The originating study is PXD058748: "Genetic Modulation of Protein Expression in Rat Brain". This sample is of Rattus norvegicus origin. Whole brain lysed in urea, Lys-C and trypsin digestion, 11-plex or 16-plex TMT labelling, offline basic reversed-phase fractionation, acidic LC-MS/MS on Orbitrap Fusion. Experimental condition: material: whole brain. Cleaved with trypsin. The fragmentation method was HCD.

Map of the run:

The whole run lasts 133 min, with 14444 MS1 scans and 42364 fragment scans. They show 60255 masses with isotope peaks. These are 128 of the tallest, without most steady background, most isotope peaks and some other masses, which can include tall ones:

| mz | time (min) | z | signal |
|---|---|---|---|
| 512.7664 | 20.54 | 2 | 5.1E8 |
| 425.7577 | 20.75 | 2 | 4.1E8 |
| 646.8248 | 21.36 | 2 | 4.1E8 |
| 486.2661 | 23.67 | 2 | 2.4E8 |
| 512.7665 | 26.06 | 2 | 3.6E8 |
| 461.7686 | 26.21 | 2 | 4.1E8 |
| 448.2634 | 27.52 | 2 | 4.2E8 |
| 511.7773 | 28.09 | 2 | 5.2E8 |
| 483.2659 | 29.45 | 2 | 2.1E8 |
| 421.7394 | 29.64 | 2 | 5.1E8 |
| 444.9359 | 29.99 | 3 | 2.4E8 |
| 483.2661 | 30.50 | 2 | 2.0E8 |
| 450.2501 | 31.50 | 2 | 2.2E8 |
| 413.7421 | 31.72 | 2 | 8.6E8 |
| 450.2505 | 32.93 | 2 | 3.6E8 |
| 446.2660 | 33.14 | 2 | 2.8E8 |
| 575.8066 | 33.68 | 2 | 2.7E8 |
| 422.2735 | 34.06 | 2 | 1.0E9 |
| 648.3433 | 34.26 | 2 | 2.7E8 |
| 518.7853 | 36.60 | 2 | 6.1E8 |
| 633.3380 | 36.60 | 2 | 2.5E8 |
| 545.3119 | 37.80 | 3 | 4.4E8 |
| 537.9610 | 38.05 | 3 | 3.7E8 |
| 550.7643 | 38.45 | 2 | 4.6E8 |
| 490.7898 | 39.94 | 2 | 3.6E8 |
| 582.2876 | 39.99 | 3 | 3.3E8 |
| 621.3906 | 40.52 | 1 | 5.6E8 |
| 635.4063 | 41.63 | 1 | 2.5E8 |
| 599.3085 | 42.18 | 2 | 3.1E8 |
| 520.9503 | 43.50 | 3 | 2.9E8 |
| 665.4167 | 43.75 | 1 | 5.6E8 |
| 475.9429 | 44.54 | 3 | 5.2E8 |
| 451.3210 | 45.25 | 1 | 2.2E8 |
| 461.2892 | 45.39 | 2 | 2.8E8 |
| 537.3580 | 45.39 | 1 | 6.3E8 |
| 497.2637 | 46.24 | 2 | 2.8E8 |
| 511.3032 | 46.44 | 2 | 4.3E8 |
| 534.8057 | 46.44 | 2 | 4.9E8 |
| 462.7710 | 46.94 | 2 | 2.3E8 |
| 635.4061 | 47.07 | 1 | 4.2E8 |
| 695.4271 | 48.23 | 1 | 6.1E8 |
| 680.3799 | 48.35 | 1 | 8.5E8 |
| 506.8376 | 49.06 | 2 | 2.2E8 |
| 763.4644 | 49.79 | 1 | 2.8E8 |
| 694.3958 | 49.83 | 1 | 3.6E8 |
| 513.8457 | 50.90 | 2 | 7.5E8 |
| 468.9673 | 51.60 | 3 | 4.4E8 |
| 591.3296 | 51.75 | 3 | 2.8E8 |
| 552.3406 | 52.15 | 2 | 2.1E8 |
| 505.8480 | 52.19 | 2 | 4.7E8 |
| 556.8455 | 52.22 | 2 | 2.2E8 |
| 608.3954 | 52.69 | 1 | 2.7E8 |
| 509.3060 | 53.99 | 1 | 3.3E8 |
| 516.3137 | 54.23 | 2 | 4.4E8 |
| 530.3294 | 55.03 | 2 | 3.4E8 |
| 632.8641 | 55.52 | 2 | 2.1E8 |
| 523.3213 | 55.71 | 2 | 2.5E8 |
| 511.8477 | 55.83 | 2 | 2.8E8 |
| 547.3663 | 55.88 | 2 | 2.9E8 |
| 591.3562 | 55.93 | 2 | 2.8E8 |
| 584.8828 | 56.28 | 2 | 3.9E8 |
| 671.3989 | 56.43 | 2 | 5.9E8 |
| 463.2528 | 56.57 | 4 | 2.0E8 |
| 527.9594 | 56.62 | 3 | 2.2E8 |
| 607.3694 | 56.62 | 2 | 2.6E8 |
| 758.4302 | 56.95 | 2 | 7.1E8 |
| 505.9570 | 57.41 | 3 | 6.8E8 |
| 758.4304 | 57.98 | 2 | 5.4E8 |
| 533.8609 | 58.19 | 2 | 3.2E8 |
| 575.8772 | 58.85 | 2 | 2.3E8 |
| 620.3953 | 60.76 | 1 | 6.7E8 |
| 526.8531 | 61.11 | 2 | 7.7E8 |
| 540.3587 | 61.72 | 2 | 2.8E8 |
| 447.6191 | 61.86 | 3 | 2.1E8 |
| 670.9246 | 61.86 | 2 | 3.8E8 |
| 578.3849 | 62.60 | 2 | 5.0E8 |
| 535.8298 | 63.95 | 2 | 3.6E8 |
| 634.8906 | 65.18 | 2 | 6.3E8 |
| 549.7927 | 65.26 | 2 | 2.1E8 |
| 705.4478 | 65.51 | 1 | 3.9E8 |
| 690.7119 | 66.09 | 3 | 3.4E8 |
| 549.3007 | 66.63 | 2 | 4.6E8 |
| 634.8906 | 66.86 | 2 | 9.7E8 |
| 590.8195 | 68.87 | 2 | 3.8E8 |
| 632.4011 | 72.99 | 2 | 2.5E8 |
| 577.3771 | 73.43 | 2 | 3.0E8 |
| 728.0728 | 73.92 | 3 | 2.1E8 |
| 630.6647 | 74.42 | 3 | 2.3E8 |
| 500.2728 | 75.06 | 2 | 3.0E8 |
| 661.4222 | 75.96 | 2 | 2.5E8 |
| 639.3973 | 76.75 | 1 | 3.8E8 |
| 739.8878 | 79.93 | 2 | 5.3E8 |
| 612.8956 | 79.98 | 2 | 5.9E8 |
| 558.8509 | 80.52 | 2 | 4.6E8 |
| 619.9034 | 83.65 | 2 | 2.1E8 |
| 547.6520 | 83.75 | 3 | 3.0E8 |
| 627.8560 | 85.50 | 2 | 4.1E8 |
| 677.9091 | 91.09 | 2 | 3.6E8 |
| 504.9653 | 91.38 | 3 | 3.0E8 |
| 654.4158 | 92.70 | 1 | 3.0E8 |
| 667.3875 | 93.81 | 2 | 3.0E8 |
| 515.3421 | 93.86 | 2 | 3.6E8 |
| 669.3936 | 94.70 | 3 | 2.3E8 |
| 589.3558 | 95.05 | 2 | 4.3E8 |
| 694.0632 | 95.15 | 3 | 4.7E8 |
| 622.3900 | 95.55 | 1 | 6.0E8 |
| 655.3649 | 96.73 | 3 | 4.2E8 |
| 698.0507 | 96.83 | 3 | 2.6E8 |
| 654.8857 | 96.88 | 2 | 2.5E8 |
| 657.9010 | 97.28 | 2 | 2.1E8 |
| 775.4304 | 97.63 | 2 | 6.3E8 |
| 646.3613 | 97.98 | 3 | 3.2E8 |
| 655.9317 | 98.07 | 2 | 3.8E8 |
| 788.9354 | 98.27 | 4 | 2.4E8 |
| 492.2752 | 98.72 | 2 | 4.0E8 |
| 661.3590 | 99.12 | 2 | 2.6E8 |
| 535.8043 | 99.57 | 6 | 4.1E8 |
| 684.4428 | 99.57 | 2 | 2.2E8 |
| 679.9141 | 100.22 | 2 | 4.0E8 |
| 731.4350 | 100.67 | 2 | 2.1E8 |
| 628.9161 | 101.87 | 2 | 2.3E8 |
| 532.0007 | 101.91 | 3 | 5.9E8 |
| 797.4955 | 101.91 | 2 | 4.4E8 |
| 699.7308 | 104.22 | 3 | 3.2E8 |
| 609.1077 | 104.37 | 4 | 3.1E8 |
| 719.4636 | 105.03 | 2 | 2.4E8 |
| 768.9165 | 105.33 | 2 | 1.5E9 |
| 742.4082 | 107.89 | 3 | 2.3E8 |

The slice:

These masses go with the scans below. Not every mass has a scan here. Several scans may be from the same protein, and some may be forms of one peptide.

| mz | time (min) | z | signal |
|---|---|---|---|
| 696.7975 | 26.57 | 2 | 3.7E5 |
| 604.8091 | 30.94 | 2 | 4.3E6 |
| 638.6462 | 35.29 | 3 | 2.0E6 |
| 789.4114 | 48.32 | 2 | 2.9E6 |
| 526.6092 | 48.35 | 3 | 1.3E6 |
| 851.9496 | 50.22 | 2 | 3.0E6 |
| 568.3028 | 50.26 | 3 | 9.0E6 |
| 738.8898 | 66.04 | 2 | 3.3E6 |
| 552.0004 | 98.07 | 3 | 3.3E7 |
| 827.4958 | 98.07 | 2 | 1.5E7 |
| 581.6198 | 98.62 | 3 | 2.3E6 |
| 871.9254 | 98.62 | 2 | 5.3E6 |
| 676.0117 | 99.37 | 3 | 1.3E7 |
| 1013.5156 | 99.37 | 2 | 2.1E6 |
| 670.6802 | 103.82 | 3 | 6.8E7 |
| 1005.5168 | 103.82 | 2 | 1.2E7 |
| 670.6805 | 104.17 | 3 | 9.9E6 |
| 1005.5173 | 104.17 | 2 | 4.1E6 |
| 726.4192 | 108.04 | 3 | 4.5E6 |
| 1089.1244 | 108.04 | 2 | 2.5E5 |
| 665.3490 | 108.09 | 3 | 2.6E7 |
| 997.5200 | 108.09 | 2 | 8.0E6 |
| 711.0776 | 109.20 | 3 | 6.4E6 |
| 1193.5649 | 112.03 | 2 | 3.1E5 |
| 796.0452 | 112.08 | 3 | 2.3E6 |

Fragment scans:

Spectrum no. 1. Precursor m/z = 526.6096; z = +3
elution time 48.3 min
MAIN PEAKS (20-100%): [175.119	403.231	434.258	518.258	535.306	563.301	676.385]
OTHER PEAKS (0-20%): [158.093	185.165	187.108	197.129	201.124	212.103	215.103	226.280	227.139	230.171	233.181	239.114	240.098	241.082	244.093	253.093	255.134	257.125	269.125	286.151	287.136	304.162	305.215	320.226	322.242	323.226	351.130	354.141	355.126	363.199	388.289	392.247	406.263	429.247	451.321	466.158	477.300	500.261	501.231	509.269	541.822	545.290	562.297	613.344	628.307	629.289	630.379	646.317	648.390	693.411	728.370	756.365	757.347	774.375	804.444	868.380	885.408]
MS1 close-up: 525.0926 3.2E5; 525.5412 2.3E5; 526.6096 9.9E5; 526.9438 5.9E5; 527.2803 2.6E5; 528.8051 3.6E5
Peptide matches:
* [+304.2071]-EELQQQDVER (confidence 99%)
Source protein: Cap binding complex dependent translation initiation factor (Ctif, D3ZD47)
Fragment annotation: 158.09 -> y1-NH3, 175.12 -> y1, 187.11 -> DV-CO internal, 215.10 -> DV internal, 244.09 -> QD internal, 257.13 -> QQ internal, 286.15 -> y2-H2O, 287.14 -> y2-NH3, 304.16 -> y2, 305.22 -> tag ion, 403.23 -> y3, 406.26 -> a1, 434.26 -> b1, 501.23 -> y4-NH3, 518.26 -> y4, 535.31 -> a2, 545.29 -> b2-H2O, 563.30 -> b2, 628.31 -> y5-H2O, 629.29 -> y5-NH3, 646.32 -> y5, 648.39 -> a3, 676.39 -> b3, 756.37 -> y6-H2O, 757.35 -> y6-NH3, 774.38 -> y6, 804.44 -> b4, 885.41 -> y7-NH3

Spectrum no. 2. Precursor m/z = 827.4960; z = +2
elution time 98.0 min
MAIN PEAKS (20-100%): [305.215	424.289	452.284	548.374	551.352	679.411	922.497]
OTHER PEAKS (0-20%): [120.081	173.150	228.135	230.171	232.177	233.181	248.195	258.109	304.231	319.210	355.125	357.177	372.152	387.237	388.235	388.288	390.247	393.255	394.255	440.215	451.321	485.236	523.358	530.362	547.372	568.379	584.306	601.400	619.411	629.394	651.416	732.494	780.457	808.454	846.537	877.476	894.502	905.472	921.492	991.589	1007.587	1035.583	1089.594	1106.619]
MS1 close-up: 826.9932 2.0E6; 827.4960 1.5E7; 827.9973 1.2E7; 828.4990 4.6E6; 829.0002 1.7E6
Peptide matches:
* [+304.2071]-FVQENLAPK[+304.2071] (confidence 99%)
Source protein: Isovaleryl-CoA dehydrogenase, mitochondrial (Ivd, P12007)
Fragment annotation: 120.08 -> imm F, 228.14 -> VQ internal, 258.11 -> QE internal, 305.22 -> tag ion, 357.18 -> VQE internal, 372.15 -> QEN internal, 424.29 -> a1, 451.32 -> y1, 452.28 -> b1, 485.24 -> QENL internal, 523.36 -> a2, 530.36 -> y2-H2O, 548.37 -> y2, 551.35 -> b2, 601.40 -> y3-H2O, 619.41 -> y3, 651.42 -> a3, 679.41 -> b3, 732.49 -> y4, 780.46 -> a4, 808.45 -> b4, 846.54 -> y5, 894.50 -> a5, 905.47 -> b5-NH3, 922.50 -> b5, 1007.59 -> a6, 1035.58 -> b6, 1089.59 -> b7-NH3, 1106.62 -> b7

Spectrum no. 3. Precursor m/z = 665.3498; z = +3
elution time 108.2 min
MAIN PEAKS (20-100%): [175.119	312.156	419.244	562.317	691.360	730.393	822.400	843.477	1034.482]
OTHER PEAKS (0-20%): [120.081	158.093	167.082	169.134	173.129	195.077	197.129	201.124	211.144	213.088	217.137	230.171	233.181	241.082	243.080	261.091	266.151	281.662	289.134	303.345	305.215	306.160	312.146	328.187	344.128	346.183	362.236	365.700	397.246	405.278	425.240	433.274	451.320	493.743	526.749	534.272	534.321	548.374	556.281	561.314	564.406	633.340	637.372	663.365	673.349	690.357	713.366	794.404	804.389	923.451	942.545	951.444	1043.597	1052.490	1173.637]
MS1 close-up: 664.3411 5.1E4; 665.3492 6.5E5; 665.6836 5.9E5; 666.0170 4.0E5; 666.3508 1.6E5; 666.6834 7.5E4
Peptide matches:
* [+304.2071]-GAEEMETVIPVDIMR (confidence 99%)
Source protein: Parkinson disease protein 7 homolog (Park7, O88767)
Fragment annotation: 158.09 -> y1-NH3, 169.13 -> PV-CO internal, 173.13 -> TV-CO internal, 175.12 -> y1, 197.13 -> PV internal, 201.12 -> TV internal, 211.14 -> IP internal, 243.08 -> EM-H2O internal, 261.09 -> EM internal, 289.13 -> y2-NH3, 305.22 -> tag ion, 306.16 -> y2, 312.16 -> PVD internal, 328.19 -> VDI internal, 362.24 -> b1, 365.70 -> y6++, 405.28 -> a2, 419.24 -> y3, 425.24 -> IPVD internal, 433.27 -> b2, 534.27 -> y4, 534.32 -> a3, 556.28 -> PVDIM internal, 562.32 -> b3, 633.34 -> y5, 663.37 -> a4, 673.35 -> b4-H2O, 691.36 -> b4, 713.37 -> y6-NH3, 730.39 -> y6, 794.40 -> a5, 804.39 -> b5-H2O, 822.40 -> b5, 843.48 -> y7, 923.45 -> a6, 942.55 -> y8, 951.44 -> b6, 1034.48 -> b7-H2O, 1043.60 -> y9, 1052.49 -> b7

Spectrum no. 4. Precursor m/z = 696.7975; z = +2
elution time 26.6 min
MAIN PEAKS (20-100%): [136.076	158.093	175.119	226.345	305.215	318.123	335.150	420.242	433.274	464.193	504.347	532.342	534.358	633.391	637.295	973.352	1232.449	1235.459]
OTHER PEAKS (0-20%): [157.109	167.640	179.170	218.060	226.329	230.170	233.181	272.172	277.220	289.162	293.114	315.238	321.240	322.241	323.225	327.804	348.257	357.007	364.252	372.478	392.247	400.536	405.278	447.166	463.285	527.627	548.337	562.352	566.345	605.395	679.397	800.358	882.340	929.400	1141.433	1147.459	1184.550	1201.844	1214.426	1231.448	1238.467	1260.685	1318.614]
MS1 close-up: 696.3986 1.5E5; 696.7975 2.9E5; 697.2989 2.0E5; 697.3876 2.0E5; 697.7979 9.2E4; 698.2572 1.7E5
Peptide matches:
* [+304.2071]-DGC[+57.0215]YEEC[+57.0215]R (confidence 85%)
* other (confidence 15%)
Source protein: GABA-B1j (Gabbr1, B5D5S8)
Fragment annotation: 136.08 -> imm Y, 157.11 -> y1-H2O, 158.09 -> y1-NH3, 175.12 -> y1, 305.22 -> tag ion, 318.12 -> y2-NH3, 335.15 -> y2, 392.25 -> a1, 420.24 -> b1, 447.17 -> y3-NH3, 464.19 -> y3, 637.30 -> b3, 800.36 -> b4, 929.40 -> b5, 973.35 -> y7

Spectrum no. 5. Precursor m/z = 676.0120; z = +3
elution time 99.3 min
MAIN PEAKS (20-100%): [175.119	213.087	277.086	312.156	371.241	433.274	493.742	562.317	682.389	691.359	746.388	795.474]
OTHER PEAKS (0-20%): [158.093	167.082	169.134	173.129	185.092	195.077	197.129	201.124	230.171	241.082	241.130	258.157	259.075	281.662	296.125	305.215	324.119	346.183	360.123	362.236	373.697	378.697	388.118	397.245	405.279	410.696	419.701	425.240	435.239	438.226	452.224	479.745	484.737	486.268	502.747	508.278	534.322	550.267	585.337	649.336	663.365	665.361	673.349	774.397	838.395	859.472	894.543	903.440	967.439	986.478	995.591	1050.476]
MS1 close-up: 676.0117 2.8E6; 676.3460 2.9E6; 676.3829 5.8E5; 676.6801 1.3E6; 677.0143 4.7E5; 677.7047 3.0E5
Against scan 3, this peptide measures about 31.99 Da heavier. The peaks in common include scan 3's b1, b2, b3, b4 and y1.
Peptide matches:
* [+304.2071]-GAEEM[+15.9949]ETVIPVDIM[+15.9949]R (confidence 99%)
Source protein: Parkinson disease protein 7 homolog (Park7, O88767)
Fragment annotation: 158.09 -> y1-NH3, 175.12 -> y1, 258.16 -> y2-CH4SO, 305.22 -> tag ion, 312.16 -> PVD internal, 362.24 -> b1, 371.24 -> y3-CH4SO, 373.70 -> y6++, 405.28 -> a2, 425.24 -> IPVD internal, 433.27 -> b2, 435.24 -> y3, 486.27 -> y4-CH4SO, 534.32 -> a3, 550.27 -> y4, 562.32 -> b3, 585.34 -> y5-CH4SO, 649.34 -> y5, 663.37 -> a4, 673.35 -> b4-H2O, 682.39 -> y6-CH4SO, 691.36 -> b4, 746.39 -> y6, 774.40 -> b5-CH4SO, 795.47 -> y7-CH4SO, 838.40 -> b5, 859.47 -> y7, 894.54 -> y8-CH4SO, 903.44 -> b6-CH4SO, 967.44 -> b6, 995.59 -> y9-CH4SO, 1050.48 -> b7-H2O

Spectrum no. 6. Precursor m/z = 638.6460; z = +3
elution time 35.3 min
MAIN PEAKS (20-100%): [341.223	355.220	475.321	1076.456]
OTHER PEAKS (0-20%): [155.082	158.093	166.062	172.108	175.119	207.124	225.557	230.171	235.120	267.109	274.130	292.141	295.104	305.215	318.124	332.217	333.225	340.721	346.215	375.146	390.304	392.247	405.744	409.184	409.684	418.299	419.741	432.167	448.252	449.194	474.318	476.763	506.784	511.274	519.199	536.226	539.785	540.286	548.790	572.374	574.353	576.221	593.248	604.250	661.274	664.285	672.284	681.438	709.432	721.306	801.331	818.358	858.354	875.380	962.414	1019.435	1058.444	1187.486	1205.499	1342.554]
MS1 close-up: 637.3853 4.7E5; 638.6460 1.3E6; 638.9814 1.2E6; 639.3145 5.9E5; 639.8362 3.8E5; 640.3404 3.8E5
Peptide matches:
* [+304.2071]-LGPHEGGSGPGAGSGGC[+57.0215]R (confidence 99%)
Source protein: Voltage-gated potassium channel KCNC4 (Kcnc4, Q63734)
Fragment annotation: 155.08 -> GP internal, 158.09 -> y1-NH3, 175.12 -> y1, 207.12 -> PH-CO internal, 235.12 -> PH internal, 267.11 -> HE internal, 292.14 -> GPH internal, 305.22 -> tag ion, 318.12 -> y2-NH3, 346.22 -> b4-H2O++, 355.22 -> b4++, 375.15 -> y3-NH3, 390.30 -> a1, 409.68 -> y9++, 418.30 -> b1, 419.74 -> b5++, 432.17 -> y4-NH3, 448.25 -> b6++, 449.19 -> y4, 475.32 -> b2, 476.76 -> b7++, 511.27 -> b8-H2O++, 519.20 -> y5-NH3, 536.23 -> y5, 539.79 -> b9-H2O++, 540.29 -> b9-H2O++ M+1, 548.79 -> b9++, 572.37 -> b3, 576.22 -> y6-NH3, 593.25 -> y6, 664.29 -> y7, 681.44 -> a4, 709.43 -> b4, 721.31 -> y8, 801.33 -> y9-NH3, 818.36 -> y9, 858.35 -> y10-NH3, 875.38 -> y10, 962.41 -> y11, 1019.44 -> y12, 1058.44 -> y13-H2O, 1076.46 -> y13, 1187.49 -> y14-H2O, 1205.50 -> y14, 1342.55 -> y15

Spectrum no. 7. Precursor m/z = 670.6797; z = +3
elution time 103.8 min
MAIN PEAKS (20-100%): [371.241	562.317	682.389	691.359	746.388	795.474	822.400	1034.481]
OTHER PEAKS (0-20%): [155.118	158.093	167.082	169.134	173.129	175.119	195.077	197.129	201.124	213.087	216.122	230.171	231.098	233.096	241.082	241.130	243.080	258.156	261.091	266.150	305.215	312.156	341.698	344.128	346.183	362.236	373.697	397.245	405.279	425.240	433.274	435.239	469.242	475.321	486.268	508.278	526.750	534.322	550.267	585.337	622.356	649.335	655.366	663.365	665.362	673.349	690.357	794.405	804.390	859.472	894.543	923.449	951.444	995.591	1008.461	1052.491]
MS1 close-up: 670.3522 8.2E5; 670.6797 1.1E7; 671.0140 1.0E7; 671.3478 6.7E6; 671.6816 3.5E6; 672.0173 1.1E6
Against scan 5, this peptide measures about 16.00 Da lighter. Shared peaks include scan 5's b4, y1, y3, y4, y5, y6, y6++ and y7. Shifted by that mass: that scan's b5 to 822.40, b6 to 951.44.
Peptide matches:
* [+304.2071]-GAEEMETVIPVDIM[+15.9949]R (confidence 99%)
Source protein: Parkinson disease protein 7 homolog (Park7, O88767)
Fragment annotation: 158.09 -> y1-NH3, 169.13 -> PV-CO internal, 173.13 -> TV-CO internal, 175.12 -> y1, 197.13 -> PV internal, 201.12 -> TV internal, 213.09 -> ET-H2O internal, 231.10 -> ET internal, 233.10 -> EM-CO internal, 243.08 -> EM-H2O internal, 258.16 -> y2-CH4SO, 261.09 -> EM internal, 305.22 -> tag ion, 312.16 -> PVD internal, 341.70 -> y6-CH4SO++, 362.24 -> b1, 371.24 -> y3-CH4SO, 373.70 -> y6++, 405.28 -> a2, 425.24 -> IPVD internal, 433.27 -> b2, 435.24 -> y3, 486.27 -> y4-CH4SO, 534.32 -> a3, 550.27 -> y4, 562.32 -> b3, 585.34 -> y5-CH4SO, 649.34 -> y5, 663.37 -> a4, 673.35 -> b4-H2O, 682.39 -> y6-CH4SO, 691.36 -> b4, 746.39 -> y6, 794.41 -> a5, 795.47 -> y7-CH4SO, 804.39 -> b5-H2O, 822.40 -> b5, 859.47 -> y7, 894.54 -> y8-CH4SO, 923.45 -> a6, 951.44 -> b6, 995.59 -> y9-CH4SO, 1034.48 -> b7-H2O, 1052.49 -> b7

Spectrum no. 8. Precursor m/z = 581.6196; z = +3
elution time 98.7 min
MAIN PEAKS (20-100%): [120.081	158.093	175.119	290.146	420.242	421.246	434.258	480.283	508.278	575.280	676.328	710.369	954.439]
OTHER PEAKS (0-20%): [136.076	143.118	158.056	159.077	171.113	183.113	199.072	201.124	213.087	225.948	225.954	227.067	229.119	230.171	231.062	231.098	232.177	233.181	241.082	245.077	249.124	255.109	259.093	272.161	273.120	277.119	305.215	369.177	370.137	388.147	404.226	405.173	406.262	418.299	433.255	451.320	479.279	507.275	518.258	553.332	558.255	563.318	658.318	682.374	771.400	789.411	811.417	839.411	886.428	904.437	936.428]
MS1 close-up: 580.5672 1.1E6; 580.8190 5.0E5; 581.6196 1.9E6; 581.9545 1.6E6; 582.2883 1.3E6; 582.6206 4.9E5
Peptide matches:
* [+304.2071]-EFEEDLTGIDDR (confidence 99%)
Source protein: Retinol-binding protein 1 (Rbp1, P02696)
Fragment annotation: 120.08 -> imm F, 143.12 -> GI-CO internal, 158.09 -> y1-NH3, 159.08 -> TG internal, 171.11 -> GI internal, 175.12 -> y1, 201.12 -> DL-CO internal, 227.07 -> ED-H2O internal, 229.12 -> DL internal, 231.06 -> DD internal, 231.10 -> EE-CO internal, 241.08 -> EE-H2O internal, 245.08 -> ED internal, 249.12 -> FE-CO internal, 259.09 -> EE internal, 272.16 -> LTG internal, 273.12 -> y2-NH3, 277.12 -> FE internal, 290.15 -> y2, 305.22 -> tag ion, 388.15 -> y3-NH3, 405.17 -> y3, 406.26 -> a1, 434.26 -> b1, 518.26 -> y4, 553.33 -> a2, 558.26 -> y5-NH3, 563.32 -> b2-H2O, 575.28 -> y5, 658.32 -> y6-H2O, 676.33 -> y6, 682.37 -> a3, 710.37 -> b3, 771.40 -> y7-H2O, 789.41 -> y7, 811.42 -> a4, 839.41 -> b4, 886.43 -> y8-H2O, 904.44 -> y8, 936.43 -> b5-H2O, 954.44 -> b5

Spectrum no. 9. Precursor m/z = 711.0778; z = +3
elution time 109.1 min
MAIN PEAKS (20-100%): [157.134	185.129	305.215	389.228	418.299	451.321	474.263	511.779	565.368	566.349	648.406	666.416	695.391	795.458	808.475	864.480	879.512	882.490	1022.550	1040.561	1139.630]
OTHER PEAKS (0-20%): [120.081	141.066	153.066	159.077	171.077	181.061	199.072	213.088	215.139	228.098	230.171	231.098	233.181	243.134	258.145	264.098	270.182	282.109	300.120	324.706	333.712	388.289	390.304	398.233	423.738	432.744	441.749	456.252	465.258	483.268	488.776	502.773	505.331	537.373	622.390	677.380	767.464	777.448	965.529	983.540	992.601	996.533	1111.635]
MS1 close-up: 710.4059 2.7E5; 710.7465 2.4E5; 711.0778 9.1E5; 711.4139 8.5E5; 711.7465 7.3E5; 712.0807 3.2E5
Peptide matches:
* [+304.2071]-LFTESTGVLALEDK[+304.2071] (confidence 99%)
Source protein: Calcium-dependent secretion activator 1 (Cadps, Q62717)
Fragment annotation: 120.08 -> imm F, 141.07 -> TG-H2O internal, 157.13 -> LA-CO internal, 159.08 -> TG internal, 185.13 -> LA internal, 213.09 -> TE-H2O internal, 215.14 -> LE-CO internal, 231.10 -> TE internal, 243.13 -> LE internal, 258.15 -> TGV internal, 270.18 -> GVL internal, 305.22 -> tag ion, 390.30 -> a1, 418.30 -> b1, 451.32 -> y1, 537.37 -> a2, 565.37 -> b2, 566.35 -> y2, 648.41 -> b3-H2O, 666.42 -> b3, 677.38 -> y3-H2O, 695.39 -> y3, 767.46 -> a4, 777.45 -> b4-H2O, 795.46 -> b4, 808.48 -> y4, 864.48 -> b5-H2O, 879.51 -> y5, 882.49 -> b5, 965.53 -> b6-H2O, 983.54 -> b6, 992.60 -> y6, 1022.55 -> b7-H2O, 1040.56 -> b7, 1111.64 -> a8, 1139.63 -> b8

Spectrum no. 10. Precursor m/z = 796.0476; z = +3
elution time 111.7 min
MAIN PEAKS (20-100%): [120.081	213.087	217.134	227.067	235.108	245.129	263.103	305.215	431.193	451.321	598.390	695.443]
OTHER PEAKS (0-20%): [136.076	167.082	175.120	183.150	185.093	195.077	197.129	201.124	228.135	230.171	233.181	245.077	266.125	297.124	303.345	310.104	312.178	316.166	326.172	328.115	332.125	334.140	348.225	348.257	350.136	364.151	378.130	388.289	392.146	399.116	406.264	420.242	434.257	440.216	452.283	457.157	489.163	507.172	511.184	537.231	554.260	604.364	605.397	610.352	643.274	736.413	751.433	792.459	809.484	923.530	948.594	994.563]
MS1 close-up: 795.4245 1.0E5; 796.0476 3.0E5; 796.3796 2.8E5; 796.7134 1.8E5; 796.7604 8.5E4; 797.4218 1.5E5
Peptide matches:
* [+42.0106]-SDFDSNPFADPDLNNPFK[+304.2071] (confidence 90%)
Source protein: Secretory carrier-associated membrane protein 1 (Scamp1, P56603)
Fragment annotation: 120.08 -> imm F, 185.09 -> DP-CO internal, 213.09 -> DP internal, 217.13 -> PF-CO internal, 227.07 -> b2-H2O, 228.14 -> LN internal, 235.11 -> DF-CO internal, 245.08 -> b2, 245.13 -> PF internal, 263.10 -> DF internal, 305.22 -> tag ion, 316.17 -> PFA internal, 326.17 -> PDL internal, 328.12 -> DPD internal, 332.13 -> FDS-H2O internal, 334.14 -> FAD internal, 348.23 -> y3++, 350.14 -> FDS internal, 364.15 -> a3, 378.13 -> DFD internal, 392.15 -> b3, 431.19 -> PFAD internal, 440.22 -> PDLN internal, 451.32 -> y1, 489.16 -> b4-H2O, 507.17 -> b4, 554.26 -> PDLNN internal, 598.39 -> y2, 643.27 -> PFADPD internal, 695.44 -> y3, 792.46 -> y4-NH3, 809.48 -> y4, 923.53 -> y5

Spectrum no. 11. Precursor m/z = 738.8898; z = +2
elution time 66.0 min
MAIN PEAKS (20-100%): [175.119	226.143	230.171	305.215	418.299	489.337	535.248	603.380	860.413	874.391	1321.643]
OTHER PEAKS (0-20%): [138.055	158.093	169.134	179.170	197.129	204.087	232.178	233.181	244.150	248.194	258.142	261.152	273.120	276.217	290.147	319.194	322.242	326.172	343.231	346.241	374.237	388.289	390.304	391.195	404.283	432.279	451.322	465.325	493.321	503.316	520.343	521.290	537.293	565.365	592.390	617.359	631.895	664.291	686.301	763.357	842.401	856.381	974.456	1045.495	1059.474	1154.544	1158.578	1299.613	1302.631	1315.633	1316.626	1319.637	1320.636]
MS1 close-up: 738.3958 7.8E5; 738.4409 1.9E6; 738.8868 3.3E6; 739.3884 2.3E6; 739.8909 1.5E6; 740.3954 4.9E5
Peptide matches:
* [+304.2071]-TPNPVEGSTDR (confidence 98%)
Source protein: K Homology domain-containing protein (AC128212.1, A0ABK0LEL2)
Fragment annotation: 158.09 -> y1-NH3, 175.12 -> y1, 273.12 -> y2-NH3, 290.15 -> y2, 305.22 -> tag ion, 326.17 -> PVE internal, 391.20 -> y3, 503.32 -> b2, 535.25 -> y5, 617.36 -> b3, 664.29 -> y6, 763.36 -> y7, 842.40 -> y8-H2O, 860.41 -> y8, 974.46 -> y9

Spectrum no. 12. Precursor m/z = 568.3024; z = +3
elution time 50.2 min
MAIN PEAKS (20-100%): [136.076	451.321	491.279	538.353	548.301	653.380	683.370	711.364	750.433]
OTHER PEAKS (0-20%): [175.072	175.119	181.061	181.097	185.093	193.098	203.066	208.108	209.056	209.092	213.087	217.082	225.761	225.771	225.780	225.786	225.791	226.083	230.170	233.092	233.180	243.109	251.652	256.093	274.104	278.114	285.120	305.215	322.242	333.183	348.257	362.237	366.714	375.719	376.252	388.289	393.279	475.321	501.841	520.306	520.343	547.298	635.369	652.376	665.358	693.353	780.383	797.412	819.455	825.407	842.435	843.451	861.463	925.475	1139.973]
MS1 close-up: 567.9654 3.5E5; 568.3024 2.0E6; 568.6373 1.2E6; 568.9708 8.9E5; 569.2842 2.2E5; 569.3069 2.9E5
Peptide matches:
* [+304.2071]-ADGYNQPDSK[+304.2071] (confidence 99%)
Source protein: Heterogeneous nuclear ribonucleoprotein Q (Hnrnpr, Q566E4)
Fragment annotation: 136.08 -> imm Y, 175.07 -> DS-CO internal, 185.09 -> PD-CO internal, 203.07 -> DS internal, 213.09 -> PD internal, 243.11 -> NQ internal, 278.11 -> YN internal, 305.22 -> tag ion, 348.26 -> a1, 366.71 -> y4-H2O++, 375.72 -> y4++, 376.25 -> b1, 451.32 -> y1, 491.28 -> b2, 520.31 -> a3, 520.34 -> y2-H2O, 538.35 -> y2, 548.30 -> b3, 635.37 -> y3-H2O, 653.38 -> y3, 683.37 -> a4, 693.35 -> b4-H2O, 711.36 -> b4, 750.43 -> y4, 797.41 -> a5, 825.41 -> b5, 861.46 -> y5-NH3

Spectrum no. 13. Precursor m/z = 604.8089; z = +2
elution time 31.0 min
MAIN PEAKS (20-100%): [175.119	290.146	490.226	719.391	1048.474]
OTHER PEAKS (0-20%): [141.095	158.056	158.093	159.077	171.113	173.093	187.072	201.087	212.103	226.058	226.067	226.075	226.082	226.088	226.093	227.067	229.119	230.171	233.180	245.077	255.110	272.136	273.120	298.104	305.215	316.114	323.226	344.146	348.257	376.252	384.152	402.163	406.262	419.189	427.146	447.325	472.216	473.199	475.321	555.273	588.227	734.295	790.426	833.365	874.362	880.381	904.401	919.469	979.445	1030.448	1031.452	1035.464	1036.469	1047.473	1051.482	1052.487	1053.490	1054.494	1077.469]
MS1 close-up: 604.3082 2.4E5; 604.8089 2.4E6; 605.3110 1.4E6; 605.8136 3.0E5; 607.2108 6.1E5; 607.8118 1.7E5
Peptide matches:
* [+304.2071]-AVEDAEDR (confidence 99%)
Source protein: Signal peptide peptidase-like 2A (Sppl2a, A0A0G2JYA3)
Fragment annotation: 158.09 -> y1-NH3, 159.08 -> DA-CO internal, 173.09 -> AE-CO internal, 175.12 -> y1, 187.07 -> DA internal, 201.09 -> AE internal, 227.07 -> ED-H2O internal, 229.12 -> VE internal, 245.08 -> ED internal, 272.14 -> y2-H2O, 273.12 -> y2-NH3, 290.15 -> y2, 298.10 -> EDA-H2O internal, 305.22 -> tag ion, 316.11 -> EDA internal, 344.15 -> VED internal, 348.26 -> a1, 376.25 -> b1, 402.16 -> y3-NH3, 419.19 -> y3, 447.33 -> a2, 472.22 -> y4-H2O, 473.20 -> y4-NH3, 475.32 -> b2, 490.23 -> y4, 588.23 -> y5-NH3, 719.39 -> b4, 734.30 -> y6, 790.43 -> b5, 833.37 -> y7, 919.47 -> b6

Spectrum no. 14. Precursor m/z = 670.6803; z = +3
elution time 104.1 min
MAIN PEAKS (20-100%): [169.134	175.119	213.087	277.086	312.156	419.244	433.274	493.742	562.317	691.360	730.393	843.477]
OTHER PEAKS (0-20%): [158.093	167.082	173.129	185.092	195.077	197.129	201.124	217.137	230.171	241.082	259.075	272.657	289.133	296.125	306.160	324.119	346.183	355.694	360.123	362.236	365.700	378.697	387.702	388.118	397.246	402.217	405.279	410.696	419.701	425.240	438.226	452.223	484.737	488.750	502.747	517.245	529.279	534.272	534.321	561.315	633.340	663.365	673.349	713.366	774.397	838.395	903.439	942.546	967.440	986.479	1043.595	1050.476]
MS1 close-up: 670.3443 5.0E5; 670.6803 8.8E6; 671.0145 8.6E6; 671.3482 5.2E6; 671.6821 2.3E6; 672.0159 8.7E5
The same precursor as scan 7 and at about the same time. A modification may sit on another residue here, which would move the fragments between the two sites. The peaks in common include scan 7's b1, b2, b3, b4 and y1.
Peptide matches:
* [+304.2071]-GAEEM[+15.9949]ETVIPVDIMR (confidence 99%)
Source protein: Parkinson disease protein 7 homolog (Park7, O88767)
Fragment annotation: 158.09 -> y1-NH3, 169.13 -> PV-CO internal, 173.13 -> TV-CO internal, 175.12 -> y1, 197.13 -> PV internal, 201.12 -> TV internal, 259.08 -> EM[+15.9949]-H2O internal, 277.09 -> EM[+15.9949] internal, 289.13 -> y2-NH3, 306.16 -> y2, 312.16 -> PVD internal, 362.24 -> b1, 365.70 -> y6++, 402.22 -> y3-NH3, 405.28 -> a2, 419.24 -> y3, 425.24 -> IPVD internal, 433.27 -> b2, 517.25 -> y4-NH3, 534.27 -> y4, 534.32 -> a3, 562.32 -> b3, 633.34 -> y5, 663.37 -> a4, 673.35 -> b4-H2O, 691.36 -> b4, 713.37 -> y6-NH3, 730.39 -> y6, 774.40 -> b5-CH4SO, 838.40 -> b5, 843.48 -> y7, 903.44 -> b6-CH4SO, 942.55 -> y8, 967.44 -> b6, 1043.60 -> y9, 1050.48 -> b7-H2O

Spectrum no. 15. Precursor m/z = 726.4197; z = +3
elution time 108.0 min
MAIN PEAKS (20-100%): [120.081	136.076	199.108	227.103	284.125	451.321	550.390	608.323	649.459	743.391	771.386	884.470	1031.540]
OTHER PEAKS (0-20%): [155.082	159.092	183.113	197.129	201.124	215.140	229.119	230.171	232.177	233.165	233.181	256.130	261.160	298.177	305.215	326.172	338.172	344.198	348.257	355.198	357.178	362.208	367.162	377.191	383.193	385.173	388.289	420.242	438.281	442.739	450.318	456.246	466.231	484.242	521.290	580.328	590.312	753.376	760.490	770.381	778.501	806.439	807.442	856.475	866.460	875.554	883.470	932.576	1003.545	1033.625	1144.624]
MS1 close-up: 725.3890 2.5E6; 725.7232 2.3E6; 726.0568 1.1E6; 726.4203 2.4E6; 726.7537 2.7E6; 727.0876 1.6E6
Peptide matches:
* [+304.2071]-DTSYLFITGPEVVK[+304.2071] (confidence 99%)
Source protein: Propionyl-CoA carboxylase beta chain, mitochondrial (Pccb, A6I2G1)
Fragment annotation: 120.08 -> imm F, 136.08 -> imm Y, 155.08 -> GP internal, 197.13 -> IT-H2O internal, 199.11 -> PE-CO internal, 201.12 -> EV-CO internal, 215.14 -> IT internal, 227.10 -> PE internal, 229.12 -> EV internal, 233.17 -> LF-CO internal, 256.13 -> TGP internal, 261.16 -> LF internal, 284.13 -> GPE internal, 305.22 -> tag ion, 326.17 -> PEV internal, 344.20 -> FIT-H2O internal, 362.21 -> FIT internal, 383.19 -> GPEV internal, 385.17 -> TGPE internal, 420.24 -> b1, 438.28 -> y5++, 451.32 -> y1, 521.29 -> b2, 550.39 -> y2, 580.33 -> a3, 590.31 -> b3-H2O, 608.32 -> b3, 649.46 -> y3, 743.39 -> a4, 753.38 -> b4-H2O, 760.49 -> y4-H2O, 771.39 -> b4, 778.50 -> y4, 856.48 -> a5, 866.46 -> b5-H2O, 875.55 -> y5, 884.47 -> b5, 932.58 -> y6, 1003.55 -> a6, 1031.54 -> b6, 1033.63 -> y7, 1144.62 -> b7

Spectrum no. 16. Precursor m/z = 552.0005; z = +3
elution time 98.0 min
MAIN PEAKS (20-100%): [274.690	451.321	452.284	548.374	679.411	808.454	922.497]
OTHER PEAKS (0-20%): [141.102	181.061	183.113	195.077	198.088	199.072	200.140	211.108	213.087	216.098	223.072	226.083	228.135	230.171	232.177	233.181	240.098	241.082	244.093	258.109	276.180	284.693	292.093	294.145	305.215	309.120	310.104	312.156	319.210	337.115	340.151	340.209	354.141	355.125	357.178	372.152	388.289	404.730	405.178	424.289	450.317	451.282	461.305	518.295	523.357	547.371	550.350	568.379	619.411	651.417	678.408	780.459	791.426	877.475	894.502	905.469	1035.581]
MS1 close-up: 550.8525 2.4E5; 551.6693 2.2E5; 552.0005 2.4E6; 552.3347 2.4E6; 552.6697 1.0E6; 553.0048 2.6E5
Same neutral mass as scan 2, at another charge and at about the same time. Shared peaks include scan 2's b1, b3, b4, b5, b6, y1, y2 and y3.
Peptide matches:
* [+304.2071]-FVQENLAPK[+304.2071] (confidence 99%)
Source protein: Isovaleryl-CoA dehydrogenase, mitochondrial (Ivd, P12007)
Fragment annotation: 200.14 -> VQ-CO internal, 216.10 -> EN-CO internal, 226.08 -> EN-H2O internal, 228.14 -> VQ internal, 240.10 -> QE-H2O internal, 244.09 -> EN internal, 258.11 -> QE internal, 274.69 -> y2++, 305.22 -> tag ion, 354.14 -> QEN-H2O internal, 357.18 -> VQE internal, 372.15 -> QEN internal, 424.29 -> a1, 451.32 -> y1, 452.28 -> b1, 523.36 -> a2, 548.37 -> y2, 619.41 -> y3, 651.42 -> a3, 679.41 -> b3, 780.46 -> a4, 791.43 -> b4-NH3, 808.45 -> b4, 894.50 -> a5, 905.47 -> b5-NH3, 922.50 -> b5, 1035.58 -> b6

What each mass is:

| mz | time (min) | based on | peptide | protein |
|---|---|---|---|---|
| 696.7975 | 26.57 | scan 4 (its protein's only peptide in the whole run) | [+304.2071]-DGC[+57.0215]YEEC[+57.0215]R | Gabbr1 (rests on one peptide) |
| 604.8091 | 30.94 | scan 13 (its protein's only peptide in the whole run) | [+304.2071]-AVEDAEDR | Sppl2a (rests on one peptide) |
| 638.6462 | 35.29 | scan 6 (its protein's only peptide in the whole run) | [+304.2071]-LGPHEGGSGPGAGSGGC[+57.0215]R | Kcnc4 (rests on one peptide) |
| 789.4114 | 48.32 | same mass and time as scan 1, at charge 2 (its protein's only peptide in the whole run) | [+304.2071]-EELQQQDVER | Ctif (rests on one peptide) |
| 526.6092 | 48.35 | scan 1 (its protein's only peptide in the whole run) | [+304.2071]-EELQQQDVER | Ctif (rests on one peptide) |
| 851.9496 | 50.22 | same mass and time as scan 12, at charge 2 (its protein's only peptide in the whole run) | [+304.2071]-ADGYNQPDSK[+304.2071] | Hnrnpr (rests on one peptide) |
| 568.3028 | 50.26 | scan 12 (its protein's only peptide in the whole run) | [+304.2071]-ADGYNQPDSK[+304.2071] | Hnrnpr (rests on one peptide) |
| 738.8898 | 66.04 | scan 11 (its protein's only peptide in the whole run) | [+304.2071]-TPNPVEGSTDR | K Homology domain-containing protein (A0ABK0LEL2) (rests on one peptide) |
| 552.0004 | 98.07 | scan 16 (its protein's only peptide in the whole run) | [+304.2071]-FVQENLAPK[+304.2071] | Ivd (rests on one peptide) |
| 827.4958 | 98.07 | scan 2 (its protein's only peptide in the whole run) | [+304.2071]-FVQENLAPK[+304.2071] | Ivd (rests on one peptide) |
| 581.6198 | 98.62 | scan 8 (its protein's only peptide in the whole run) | [+304.2071]-EFEEDLTGIDDR | Rbp1 (rests on one peptide) |
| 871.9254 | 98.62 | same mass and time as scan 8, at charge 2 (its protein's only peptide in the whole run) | [+304.2071]-EFEEDLTGIDDR | Rbp1 (rests on one peptide) |
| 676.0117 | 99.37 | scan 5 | [+304.2071]-GAEEM[+15.9949]ETVIPVDIM[+15.9949]R | Park7 |
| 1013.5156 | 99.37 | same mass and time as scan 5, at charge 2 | [+304.2071]-GAEEM[+15.9949]ETVIPVDIM[+15.9949]R | Park7 |
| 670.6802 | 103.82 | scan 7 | [+304.2071]-GAEEMETVIPVDIM[+15.9949]R | Park7 |
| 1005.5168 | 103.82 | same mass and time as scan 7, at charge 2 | [+304.2071]-GAEEMETVIPVDIM[+15.9949]R | Park7 |
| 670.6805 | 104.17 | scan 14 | [+304.2071]-GAEEM[+15.9949]ETVIPVDIMR | Park7 |
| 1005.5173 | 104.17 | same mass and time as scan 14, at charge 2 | [+304.2071]-GAEEM[+15.9949]ETVIPVDIMR | Park7 |
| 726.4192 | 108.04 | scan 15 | [+304.2071]-DTSYLFITGPEVVK[+304.2071] | Pccb |
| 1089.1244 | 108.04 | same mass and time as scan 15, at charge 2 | [+304.2071]-DTSYLFITGPEVVK[+304.2071] | Pccb |
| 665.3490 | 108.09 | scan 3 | [+304.2071]-GAEEMETVIPVDIMR | Park7 |
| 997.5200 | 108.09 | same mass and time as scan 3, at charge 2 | [+304.2071]-GAEEMETVIPVDIMR | Park7 |
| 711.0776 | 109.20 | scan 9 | [+304.2071]-LFTESTGVLALEDK[+304.2071] | Cadps |
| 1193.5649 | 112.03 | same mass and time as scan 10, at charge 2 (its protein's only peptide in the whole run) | [+42.0106]-SDFDSNPFADPDLNNPFK[+304.2071] | Scamp1 (rests on one peptide) |
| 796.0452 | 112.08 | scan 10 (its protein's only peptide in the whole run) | [+42.0106]-SDFDSNPFADPDLNNPFK[+304.2071] | Scamp1 (rests on one peptide) |